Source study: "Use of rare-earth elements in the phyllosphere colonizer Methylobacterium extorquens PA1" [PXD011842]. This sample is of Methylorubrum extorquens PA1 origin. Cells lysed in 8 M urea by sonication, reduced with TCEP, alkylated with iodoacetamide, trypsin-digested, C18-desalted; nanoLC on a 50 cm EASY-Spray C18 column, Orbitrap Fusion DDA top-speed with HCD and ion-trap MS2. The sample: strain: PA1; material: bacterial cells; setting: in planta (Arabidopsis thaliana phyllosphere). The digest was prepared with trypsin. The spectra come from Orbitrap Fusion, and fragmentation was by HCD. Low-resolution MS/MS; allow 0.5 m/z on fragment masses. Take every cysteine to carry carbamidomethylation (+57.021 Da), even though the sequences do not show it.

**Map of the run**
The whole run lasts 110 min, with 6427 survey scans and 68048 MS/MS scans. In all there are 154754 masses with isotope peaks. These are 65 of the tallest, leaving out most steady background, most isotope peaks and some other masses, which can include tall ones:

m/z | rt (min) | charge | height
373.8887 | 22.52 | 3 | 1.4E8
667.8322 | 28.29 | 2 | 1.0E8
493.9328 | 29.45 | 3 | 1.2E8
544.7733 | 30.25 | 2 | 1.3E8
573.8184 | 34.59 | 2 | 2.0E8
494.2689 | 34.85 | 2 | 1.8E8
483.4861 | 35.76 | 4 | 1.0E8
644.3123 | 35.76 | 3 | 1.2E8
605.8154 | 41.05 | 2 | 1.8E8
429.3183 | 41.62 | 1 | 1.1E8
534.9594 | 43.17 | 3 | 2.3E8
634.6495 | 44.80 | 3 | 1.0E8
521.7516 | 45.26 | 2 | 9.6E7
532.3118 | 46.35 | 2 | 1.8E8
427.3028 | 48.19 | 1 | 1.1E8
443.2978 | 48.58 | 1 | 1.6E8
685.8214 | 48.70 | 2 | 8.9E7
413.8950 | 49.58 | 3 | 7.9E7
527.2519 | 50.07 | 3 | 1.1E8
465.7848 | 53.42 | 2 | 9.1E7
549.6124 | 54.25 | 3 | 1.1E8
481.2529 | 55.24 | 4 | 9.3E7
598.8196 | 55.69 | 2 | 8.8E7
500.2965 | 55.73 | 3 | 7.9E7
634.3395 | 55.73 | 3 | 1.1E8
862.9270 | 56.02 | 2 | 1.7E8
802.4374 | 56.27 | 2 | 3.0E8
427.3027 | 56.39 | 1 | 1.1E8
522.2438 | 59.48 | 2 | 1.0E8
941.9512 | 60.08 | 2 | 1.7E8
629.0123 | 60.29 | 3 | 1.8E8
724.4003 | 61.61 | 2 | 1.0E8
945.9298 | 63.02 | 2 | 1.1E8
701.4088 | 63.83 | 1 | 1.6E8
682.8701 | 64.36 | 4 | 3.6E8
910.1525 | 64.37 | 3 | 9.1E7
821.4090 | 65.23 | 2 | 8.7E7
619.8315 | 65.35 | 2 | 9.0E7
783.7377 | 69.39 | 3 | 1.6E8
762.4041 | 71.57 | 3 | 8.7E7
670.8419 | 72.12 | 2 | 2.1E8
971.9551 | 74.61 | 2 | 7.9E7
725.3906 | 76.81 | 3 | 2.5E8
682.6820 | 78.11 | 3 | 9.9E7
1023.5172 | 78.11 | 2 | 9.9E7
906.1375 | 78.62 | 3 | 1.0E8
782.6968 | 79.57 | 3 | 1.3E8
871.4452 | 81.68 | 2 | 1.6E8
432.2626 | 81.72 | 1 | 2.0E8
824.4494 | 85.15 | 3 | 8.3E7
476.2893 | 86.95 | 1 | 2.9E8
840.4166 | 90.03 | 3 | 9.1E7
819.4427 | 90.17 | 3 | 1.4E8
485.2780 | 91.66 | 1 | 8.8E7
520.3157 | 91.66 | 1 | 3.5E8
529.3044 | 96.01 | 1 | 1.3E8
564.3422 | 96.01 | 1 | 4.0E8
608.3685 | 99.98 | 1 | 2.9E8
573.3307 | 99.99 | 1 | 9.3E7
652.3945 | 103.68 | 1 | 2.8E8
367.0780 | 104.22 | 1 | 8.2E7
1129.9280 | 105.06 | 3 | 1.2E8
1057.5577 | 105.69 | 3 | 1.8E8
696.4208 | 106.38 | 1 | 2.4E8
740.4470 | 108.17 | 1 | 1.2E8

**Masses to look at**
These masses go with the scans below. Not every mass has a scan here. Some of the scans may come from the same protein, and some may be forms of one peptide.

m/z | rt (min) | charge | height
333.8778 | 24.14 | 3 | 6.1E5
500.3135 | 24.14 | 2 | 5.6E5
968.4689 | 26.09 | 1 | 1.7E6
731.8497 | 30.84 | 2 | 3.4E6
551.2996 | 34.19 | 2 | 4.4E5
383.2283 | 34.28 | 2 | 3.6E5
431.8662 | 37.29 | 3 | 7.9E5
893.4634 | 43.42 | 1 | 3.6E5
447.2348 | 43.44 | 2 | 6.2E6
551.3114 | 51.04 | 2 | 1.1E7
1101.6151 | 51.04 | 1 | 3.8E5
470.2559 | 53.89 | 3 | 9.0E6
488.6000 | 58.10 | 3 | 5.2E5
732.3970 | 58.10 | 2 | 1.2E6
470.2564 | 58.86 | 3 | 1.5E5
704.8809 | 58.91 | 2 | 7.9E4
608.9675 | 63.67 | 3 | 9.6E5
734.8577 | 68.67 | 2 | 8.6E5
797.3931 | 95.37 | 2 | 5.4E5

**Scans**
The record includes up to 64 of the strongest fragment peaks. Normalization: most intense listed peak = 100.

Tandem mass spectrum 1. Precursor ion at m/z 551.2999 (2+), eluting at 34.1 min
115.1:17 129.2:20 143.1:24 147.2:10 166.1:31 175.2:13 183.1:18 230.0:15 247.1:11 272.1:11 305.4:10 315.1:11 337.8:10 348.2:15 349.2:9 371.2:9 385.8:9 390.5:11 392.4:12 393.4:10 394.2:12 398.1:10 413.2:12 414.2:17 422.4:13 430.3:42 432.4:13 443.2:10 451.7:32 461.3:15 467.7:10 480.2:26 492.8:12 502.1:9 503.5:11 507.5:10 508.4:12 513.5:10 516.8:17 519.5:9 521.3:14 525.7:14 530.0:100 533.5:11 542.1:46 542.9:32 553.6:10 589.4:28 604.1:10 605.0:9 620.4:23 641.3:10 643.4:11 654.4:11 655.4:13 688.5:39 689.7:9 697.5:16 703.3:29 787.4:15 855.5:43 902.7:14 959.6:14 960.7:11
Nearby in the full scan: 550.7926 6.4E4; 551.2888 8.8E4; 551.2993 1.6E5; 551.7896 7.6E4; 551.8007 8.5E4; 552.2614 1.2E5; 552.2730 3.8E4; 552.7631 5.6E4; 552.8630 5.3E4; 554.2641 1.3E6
Fragment annotation: 115.1: a1 | 143.1: b1 | 147.2: y1 | 315.1: b3 | 414.2: b4 | 451.7: y8^2 | 461.3: y4 | 480.2: y9^2 | 513.5: b5 | 542.1: parent-H2O^2 | 589.4: y5 | 641.3: b6 | 688.5: y6 | 689.7: y6 M+1 | 787.4: y7 | 902.7: y8 | 959.6: y9
Proposed sequence: (+43.01)-VGDVVKEGQK
Posterior probability: 80%
Close rivals: none

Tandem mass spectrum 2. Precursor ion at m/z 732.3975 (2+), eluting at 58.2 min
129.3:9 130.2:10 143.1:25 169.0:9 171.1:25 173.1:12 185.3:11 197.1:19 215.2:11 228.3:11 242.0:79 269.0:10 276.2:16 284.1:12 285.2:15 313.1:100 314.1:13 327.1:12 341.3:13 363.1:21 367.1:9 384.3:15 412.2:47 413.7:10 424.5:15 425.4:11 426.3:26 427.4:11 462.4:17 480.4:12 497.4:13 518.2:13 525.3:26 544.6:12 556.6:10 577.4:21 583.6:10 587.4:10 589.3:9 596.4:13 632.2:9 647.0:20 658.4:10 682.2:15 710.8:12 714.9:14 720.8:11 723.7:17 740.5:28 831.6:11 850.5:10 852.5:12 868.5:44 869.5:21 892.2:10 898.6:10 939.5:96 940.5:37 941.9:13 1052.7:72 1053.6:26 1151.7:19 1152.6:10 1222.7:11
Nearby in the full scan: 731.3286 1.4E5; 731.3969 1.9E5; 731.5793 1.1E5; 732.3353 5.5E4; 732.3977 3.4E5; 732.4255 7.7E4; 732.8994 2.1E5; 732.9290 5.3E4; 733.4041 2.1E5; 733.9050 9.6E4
Fragment annotation: 143.1: a2 | 171.1: b2 | 242.0: b3 | 285.2: a4 | 313.1: b4 | 363.1: y3 | 384.3: a5 | 412.2: b5 | 462.4: y4 | 497.4: a6 | 525.3: b6 | 577.4: y5 | 596.4: b7 | 723.7: parent-H2O^2 | 740.5: y6 | 850.5: y7-H2O | 868.5: y7 | 939.5: y8 | 940.5: y8 M+1 | 1052.7: y9 | 1053.6: y9 M+1 | 1151.7: y10 | 1152.6: y10 M+1 | 1222.7: y11
Proposed sequence: AVAAVIAQYDVTSR
Posterior probability: 99%
Close rivals: none

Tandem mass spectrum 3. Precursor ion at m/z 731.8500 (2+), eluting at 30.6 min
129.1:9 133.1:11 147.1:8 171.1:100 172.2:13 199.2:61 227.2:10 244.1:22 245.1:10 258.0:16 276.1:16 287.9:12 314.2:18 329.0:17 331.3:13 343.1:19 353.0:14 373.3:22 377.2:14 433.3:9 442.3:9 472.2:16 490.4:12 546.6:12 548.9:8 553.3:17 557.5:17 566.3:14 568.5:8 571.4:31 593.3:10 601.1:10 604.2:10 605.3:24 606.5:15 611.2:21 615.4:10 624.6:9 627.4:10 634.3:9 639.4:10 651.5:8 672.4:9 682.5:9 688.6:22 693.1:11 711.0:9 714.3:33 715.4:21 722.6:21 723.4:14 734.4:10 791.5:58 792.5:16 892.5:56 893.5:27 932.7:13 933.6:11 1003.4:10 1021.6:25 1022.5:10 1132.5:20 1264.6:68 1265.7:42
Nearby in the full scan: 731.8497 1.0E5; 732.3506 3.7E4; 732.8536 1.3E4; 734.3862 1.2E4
Fragment annotation: 129.1: y1-H2O | 147.1: y1 | 171.1: a2 | 199.2: b2 | 276.1: y2 | 314.2: b3 | 377.2: y3 | 442.3: b4 | 490.4: y4 | 553.3: b5-H2O | 571.4: b5 | 605.3: y5 | 672.4: b6 | 682.5: y12^2 | 734.4: y6 | 791.5: y7 | 792.5: y7 M+1 | 892.5: y8 | 893.5: y8 M+1 | 1021.6: y9 | 1022.5: y9 M+1 | 1132.5: y10-NH3 | 1264.6: y11 | 1265.7: y11 M+1
Proposed sequence: VVDQETGEDLTEK
Posterior probability: 99%
Close rivals: none

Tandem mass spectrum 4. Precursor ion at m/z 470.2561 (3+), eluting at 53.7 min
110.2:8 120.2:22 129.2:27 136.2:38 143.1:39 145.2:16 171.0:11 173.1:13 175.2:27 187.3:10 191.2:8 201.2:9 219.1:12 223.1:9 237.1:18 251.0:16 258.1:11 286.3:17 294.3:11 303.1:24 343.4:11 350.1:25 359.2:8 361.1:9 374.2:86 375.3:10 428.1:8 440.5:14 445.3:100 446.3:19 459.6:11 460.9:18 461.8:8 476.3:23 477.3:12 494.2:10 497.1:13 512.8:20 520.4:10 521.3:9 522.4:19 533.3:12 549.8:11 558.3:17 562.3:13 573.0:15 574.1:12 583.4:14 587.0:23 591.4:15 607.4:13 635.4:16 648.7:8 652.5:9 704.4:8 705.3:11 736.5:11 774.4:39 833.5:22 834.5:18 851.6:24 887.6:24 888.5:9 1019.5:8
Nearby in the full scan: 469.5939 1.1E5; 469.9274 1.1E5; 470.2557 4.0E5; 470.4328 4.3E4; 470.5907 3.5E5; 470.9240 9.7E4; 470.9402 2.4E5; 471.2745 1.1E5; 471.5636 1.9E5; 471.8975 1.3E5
Fragment annotation: 110.2: imm(H) | 173.1: b2 | 175.2: y1 | 223.1: y4^2 | 303.1: y2 | 374.2: y3 | 375.3: y3 M+1 | 445.3: y4 | 446.3: y4 M+1 | 512.8: y9^2 | 522.4: b5 | 558.3: y5 | 635.4: b6 | 704.4: b7-H2O | 774.4: y7 | 833.5: b8-H2O | 851.6: b8 | 887.6: y8 | 888.5: y8 M+1
Proposed sequence: DGLVHISELAAQR
Posterior probability: 99%
Close rivals: none

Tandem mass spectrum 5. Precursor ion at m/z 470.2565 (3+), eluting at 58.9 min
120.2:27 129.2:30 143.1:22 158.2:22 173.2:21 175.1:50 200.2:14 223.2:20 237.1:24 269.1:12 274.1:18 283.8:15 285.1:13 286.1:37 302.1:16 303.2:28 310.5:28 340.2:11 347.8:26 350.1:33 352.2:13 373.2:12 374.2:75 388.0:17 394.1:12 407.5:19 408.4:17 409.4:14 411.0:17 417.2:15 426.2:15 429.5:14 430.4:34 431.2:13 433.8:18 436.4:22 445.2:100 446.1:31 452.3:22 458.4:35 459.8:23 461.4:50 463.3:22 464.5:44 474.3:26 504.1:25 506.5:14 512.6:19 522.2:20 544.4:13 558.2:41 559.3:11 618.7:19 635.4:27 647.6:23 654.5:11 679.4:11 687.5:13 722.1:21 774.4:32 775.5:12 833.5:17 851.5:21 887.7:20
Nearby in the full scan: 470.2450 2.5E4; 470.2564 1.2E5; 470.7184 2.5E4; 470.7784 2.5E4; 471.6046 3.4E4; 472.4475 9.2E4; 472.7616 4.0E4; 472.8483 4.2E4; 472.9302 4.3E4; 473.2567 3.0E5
The same precursor as scan 4, but 5 min later. The peaks in common include that scan's b6, y1, y2, y3, y4, y4^2, y5 and y7.
Fragment annotation: 175.1: y1 | 223.2: y4^2 | 285.1: y2-H2O | 286.1: b3 | 303.2: y2 | 374.2: y3 | 388.0: y7^2 | 426.2: b8^2 | 445.2: y4 | 446.1: y4 M+1 | 464.5: parent-H2O^3 | 522.2: b5 | 558.2: y5 | 559.3: y5 M+1 | 635.4: b6 | 647.6: y12^2 | 687.5: y6 | 774.4: y7 | 775.5: y7 M+1
Proposed sequence: DGLVHISELAAQR
Posterior probability: 99%
Close rivals: none

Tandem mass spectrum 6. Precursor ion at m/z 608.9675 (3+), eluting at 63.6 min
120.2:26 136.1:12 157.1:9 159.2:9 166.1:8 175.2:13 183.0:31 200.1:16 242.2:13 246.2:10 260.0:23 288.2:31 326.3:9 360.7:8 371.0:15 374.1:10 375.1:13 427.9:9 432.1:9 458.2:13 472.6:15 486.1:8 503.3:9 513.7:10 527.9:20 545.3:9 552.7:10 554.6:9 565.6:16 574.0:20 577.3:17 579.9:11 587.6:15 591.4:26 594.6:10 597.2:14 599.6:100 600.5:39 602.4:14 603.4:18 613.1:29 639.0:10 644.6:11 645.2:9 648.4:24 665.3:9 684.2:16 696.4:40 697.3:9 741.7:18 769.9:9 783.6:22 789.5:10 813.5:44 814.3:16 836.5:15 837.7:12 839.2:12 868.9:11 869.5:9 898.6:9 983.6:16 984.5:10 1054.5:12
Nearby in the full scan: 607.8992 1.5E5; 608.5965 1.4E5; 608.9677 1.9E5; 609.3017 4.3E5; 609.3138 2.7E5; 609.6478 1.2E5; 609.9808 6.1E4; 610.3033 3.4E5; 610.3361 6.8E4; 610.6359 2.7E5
Fragment annotation: 120.2: imm(F) | 157.1: y1-H2O | 175.2: y1 | 183.0: b2-NH3 | 200.1: b2 | 246.2: y2 | 375.1: y3 | 503.3: y4 | 527.9: y9^2 | 552.7: b12^2 | 613.1: y11^2 | 648.4: y12^2 | 684.2: y13^2 | 741.7: y14^2 | 813.5: y16^2 | 836.5: y7 | 983.6: y8 | 984.5: y8 M+1 | 1054.5: y9
Proposed sequence: AQGSDAAGLAFDAFKEAR
Posterior probability: 99%
Close rivals: none

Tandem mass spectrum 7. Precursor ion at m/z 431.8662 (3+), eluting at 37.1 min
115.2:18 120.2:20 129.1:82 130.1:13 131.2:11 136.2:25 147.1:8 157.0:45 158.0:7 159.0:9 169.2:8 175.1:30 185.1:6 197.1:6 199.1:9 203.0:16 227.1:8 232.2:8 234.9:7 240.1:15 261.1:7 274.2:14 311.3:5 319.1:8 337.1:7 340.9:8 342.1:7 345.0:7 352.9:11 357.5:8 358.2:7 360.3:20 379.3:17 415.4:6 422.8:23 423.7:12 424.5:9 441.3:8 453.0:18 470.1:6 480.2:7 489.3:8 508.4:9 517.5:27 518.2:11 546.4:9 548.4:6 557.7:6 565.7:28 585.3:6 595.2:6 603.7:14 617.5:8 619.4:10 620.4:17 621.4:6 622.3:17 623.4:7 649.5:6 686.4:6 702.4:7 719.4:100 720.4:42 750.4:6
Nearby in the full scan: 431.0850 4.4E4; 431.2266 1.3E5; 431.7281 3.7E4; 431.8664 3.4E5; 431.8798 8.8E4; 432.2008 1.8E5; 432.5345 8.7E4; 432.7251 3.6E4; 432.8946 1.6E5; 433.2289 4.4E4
Fragment annotation: 120.2: imm(F) | 157.0: y1-H2O | 159.0: imm(W) | 175.1: y1 or a2 | 185.1: b2-H2O | 203.0: b2 | 232.2: y2 | 360.3: y6^2 | 379.3: y3 | 546.4: y9^2 | 603.7: y10^2 | 622.3: y5 | 623.4: y5 M+1 | 719.4: y6 | 720.4: y6 M+1
Proposed sequence: SDDEKPGWFGR
Posterior probability: 99%
Close rivals: none

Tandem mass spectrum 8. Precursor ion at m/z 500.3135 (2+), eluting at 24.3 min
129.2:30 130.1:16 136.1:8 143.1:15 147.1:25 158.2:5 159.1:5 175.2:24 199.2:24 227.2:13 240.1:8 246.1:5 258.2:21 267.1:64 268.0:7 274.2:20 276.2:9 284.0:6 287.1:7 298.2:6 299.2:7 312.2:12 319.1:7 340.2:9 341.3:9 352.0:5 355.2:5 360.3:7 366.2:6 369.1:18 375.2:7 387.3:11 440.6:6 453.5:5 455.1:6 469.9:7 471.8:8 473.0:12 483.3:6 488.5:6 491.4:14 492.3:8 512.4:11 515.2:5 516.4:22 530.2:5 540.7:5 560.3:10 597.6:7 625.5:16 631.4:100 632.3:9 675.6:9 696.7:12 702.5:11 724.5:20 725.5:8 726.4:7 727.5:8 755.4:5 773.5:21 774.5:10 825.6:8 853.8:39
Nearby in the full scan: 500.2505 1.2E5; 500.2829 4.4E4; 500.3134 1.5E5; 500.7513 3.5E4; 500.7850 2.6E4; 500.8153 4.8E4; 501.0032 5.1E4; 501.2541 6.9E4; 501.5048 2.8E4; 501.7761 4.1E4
Fragment annotation: 129.2: y1-H2O | 147.1: y1 | 199.2: a2 | 227.2: b2 | 258.2: y2-H2O | 276.2: y2 | 375.2: y3 | 387.3: y6^2 | 491.4: parent-H2O^2 | 512.4: b4 | 625.5: b5 | 724.5: b6 | 725.5: b6 M+1 | 773.5: y6 | 774.5: y6 M+1
Proposed sequence: IIREIVEK
Posterior probability: 99%
Close rivals: none

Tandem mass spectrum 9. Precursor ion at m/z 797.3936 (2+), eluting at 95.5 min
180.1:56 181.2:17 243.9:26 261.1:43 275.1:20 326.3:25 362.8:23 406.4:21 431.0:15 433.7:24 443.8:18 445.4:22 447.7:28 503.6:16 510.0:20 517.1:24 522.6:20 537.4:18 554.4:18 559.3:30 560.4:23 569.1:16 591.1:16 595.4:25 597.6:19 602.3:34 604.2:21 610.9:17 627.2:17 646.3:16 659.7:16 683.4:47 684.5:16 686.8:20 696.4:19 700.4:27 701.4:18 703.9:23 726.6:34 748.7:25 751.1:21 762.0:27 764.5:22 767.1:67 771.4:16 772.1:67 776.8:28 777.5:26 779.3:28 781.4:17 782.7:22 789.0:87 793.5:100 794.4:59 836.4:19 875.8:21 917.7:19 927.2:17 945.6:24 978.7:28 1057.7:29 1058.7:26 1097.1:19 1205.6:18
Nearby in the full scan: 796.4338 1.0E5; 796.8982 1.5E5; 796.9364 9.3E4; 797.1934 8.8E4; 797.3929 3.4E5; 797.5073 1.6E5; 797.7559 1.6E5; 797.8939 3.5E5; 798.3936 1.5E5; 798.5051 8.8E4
Fragment annotation: 261.1: b2 | 275.1: y3 | 537.4: b4 | 569.1: y5 | 683.4: y6 | 684.5: y6 M+1 | 1057.7: y10
Proposed sequence: IM(+15.99)EFGAFVNFFGAK
Posterior probability: 98%
Close rivals: none

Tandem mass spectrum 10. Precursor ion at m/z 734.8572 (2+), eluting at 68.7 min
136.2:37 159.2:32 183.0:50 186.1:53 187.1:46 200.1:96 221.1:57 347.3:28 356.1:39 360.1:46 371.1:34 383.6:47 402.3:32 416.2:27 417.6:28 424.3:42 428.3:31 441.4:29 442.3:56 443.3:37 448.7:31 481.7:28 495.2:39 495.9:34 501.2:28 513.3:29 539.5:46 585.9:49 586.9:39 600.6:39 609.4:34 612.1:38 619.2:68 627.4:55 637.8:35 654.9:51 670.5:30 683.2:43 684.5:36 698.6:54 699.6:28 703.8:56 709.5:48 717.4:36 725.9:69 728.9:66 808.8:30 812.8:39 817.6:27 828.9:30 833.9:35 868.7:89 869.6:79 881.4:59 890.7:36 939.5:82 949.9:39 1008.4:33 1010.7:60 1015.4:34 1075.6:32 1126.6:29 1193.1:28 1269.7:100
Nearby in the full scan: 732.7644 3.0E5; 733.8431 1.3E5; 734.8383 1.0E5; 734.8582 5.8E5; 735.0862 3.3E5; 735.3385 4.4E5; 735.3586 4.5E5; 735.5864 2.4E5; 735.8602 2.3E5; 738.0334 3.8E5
Compared with scan 6, this peptide measures about 356.18 Da lighter. Shared peaks include scan 6's b2. Shifted by that mass: that scan's y8 to 627.4 (y5 here), y9 to 698.6 (y6 here).
Fragment annotation: 200.1: b2 | 347.3: y3-H2O | 441.4: b5-H2O | 442.3: b5-NH3 | 513.3: b6-NH3 | 627.4: y5 | 698.6: y6 | 725.9: parent-H2O^2 | 868.7: y8 | 939.5: y9 | 1010.7: y10 | 1269.7: y13
Proposed sequence: AQGSDAAGLAFDAFK
Posterior probability: 99%
Close rivals: none

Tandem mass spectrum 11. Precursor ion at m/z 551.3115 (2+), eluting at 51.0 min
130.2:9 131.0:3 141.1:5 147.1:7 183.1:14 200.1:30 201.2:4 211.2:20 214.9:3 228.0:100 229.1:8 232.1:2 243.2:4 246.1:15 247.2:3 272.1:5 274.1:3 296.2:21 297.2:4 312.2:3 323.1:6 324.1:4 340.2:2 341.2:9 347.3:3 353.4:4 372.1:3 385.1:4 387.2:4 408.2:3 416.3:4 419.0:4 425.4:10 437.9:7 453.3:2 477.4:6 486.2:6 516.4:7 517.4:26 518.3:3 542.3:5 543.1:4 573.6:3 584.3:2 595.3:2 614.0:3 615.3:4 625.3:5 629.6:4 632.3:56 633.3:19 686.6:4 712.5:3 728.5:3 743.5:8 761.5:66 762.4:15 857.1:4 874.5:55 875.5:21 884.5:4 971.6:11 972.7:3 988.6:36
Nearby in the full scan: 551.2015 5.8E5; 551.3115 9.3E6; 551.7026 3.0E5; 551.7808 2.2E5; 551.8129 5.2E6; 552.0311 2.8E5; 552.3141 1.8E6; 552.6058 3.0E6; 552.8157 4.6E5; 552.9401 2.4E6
Fragment annotation: 130.2: y1-NH3 | 147.1: y1 | 200.1: a2 | 211.2: b2-NH3 | 228.0: b2 | 246.1: y2 | 323.1: b3-H2O | 341.2: b3 | 416.3: y4 | 453.3: b4-NH3 | 517.4: y5 | 518.3: y5 M+1 | 615.3: y6-NH3 | 632.3: y6 | 633.3: y6 M+1 | 761.5: y7 | 762.4: y7 M+1 | 874.5: y8 | 875.5: y8 M+1 | 971.6: y9-NH3 | 972.7: y9-NH3 M+1 | 988.6: y9
Proposed sequence: INIEDTGIVK
Posterior probability: 99%
Close rivals: none

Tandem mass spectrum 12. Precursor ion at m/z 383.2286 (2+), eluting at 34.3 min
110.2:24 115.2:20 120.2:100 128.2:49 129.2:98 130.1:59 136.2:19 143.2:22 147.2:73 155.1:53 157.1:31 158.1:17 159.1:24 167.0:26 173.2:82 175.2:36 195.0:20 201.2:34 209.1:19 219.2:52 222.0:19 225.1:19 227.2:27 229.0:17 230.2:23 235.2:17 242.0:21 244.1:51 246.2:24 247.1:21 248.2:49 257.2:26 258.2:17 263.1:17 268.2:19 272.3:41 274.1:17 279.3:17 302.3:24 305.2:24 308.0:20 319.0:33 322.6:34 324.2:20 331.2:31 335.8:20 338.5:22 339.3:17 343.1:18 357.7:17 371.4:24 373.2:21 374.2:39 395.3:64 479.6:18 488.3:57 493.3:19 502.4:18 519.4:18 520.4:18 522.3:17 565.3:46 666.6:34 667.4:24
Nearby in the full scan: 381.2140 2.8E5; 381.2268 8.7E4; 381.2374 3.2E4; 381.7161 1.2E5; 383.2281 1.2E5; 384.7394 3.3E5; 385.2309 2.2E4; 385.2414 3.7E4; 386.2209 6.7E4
Fragment annotation: 120.2: imm(F) | 129.2: y1-H2O | 147.2: y1 | 173.2: a2 | 201.2: b2 | 230.2: a3 or y2-H2O | 248.2: y2 | 258.2: b3 | 374.2: parent-H2O^2 | 395.3: y3 | 565.3: y5 | 666.6: y6
Proposed sequence: VTGLFTK
Posterior probability: 90%
Close rivals: none

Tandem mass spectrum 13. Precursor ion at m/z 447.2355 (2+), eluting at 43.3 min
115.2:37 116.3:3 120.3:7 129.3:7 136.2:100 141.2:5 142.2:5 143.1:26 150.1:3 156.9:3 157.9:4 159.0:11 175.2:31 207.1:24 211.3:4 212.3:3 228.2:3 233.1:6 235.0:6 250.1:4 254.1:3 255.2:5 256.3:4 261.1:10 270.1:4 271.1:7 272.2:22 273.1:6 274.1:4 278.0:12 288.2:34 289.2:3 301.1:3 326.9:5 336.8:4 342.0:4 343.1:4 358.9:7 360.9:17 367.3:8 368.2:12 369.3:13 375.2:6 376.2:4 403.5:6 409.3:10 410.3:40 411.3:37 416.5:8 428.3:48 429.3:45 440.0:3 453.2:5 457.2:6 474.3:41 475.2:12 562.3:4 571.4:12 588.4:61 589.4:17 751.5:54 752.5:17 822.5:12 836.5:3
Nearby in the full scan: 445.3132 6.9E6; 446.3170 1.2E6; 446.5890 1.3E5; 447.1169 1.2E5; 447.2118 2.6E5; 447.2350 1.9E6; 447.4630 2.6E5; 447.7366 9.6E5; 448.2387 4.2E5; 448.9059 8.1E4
Fragment annotation: 115.2: a2 | 136.2: imm(Y) | 143.1: b2 | 159.0: imm(W) | 175.2: y1 | 288.2: y2 | 457.2: y3-NH3 | 474.3: y3 | 475.2: y3 M+1 | 588.4: y4 | 589.4: y4 M+1 | 751.5: y5 | 752.5: y5 M+1 | 822.5: y6
Proposed sequence: AAYNWIR
Posterior probability: 99%
Close rivals: none

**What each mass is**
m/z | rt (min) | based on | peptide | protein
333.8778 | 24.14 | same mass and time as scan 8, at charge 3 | IIREIVEK | pnp
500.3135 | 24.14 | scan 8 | IIREIVEK | pnp
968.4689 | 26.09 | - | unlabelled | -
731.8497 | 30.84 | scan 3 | VVDQETGEDLTEK | pnp
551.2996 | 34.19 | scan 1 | (+43.01)-VGDVVKEGQK (uncertain) | pnp, if the peptide is right
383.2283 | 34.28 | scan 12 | VTGLFTK | ftsY
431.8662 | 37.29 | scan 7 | SDDEKPGWFGR | ftsY
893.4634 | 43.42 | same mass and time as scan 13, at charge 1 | AAYNWIR | pnp
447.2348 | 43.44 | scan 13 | AAYNWIR | pnp
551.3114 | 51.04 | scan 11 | INIEDTGIVK | pnp
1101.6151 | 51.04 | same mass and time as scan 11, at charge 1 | INIEDTGIVK | pnp
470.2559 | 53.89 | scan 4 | DGLVHISELAAQR | pnp
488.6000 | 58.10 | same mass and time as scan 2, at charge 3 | AVAAVIAQYDVTSR | Uncharacterized protein (A0AAX3WJX5)
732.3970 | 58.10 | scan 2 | AVAAVIAQYDVTSR | Uncharacterized protein (A0AAX3WJX5)
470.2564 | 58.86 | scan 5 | DGLVHISELAAQR | pnp
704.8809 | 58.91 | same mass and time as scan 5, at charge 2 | DGLVHISELAAQR | pnp
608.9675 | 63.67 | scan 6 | AQGSDAAGLAFDAFKEAR | ftsY
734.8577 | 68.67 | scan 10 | AQGSDAAGLAFDAFK | ftsY
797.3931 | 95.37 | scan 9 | IM(+15.99)EFGAFVNFFGAK | pnp

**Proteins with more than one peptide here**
- Scans 3, 4, 5, 8, 9, 11 and 13: 6 peptides of Polyribonucleotide nucleotidyltransferase (pnp, A9W8P8, Methylorubrum extorquens). These scans cover residues 576-583, 588-597, 608-614, 633-659 and 692-704 of its 745 residues. Scan 1 may belong here too.
- Scans 6, 7, 10 and 12: 4 peptides of Signal recognition particle receptor FtsY (ftsY, A0AAX3W9C2, Methylorubrum extorquens). These scans cover residues 2-12, 204-210 and 345-362 of its 488 residues.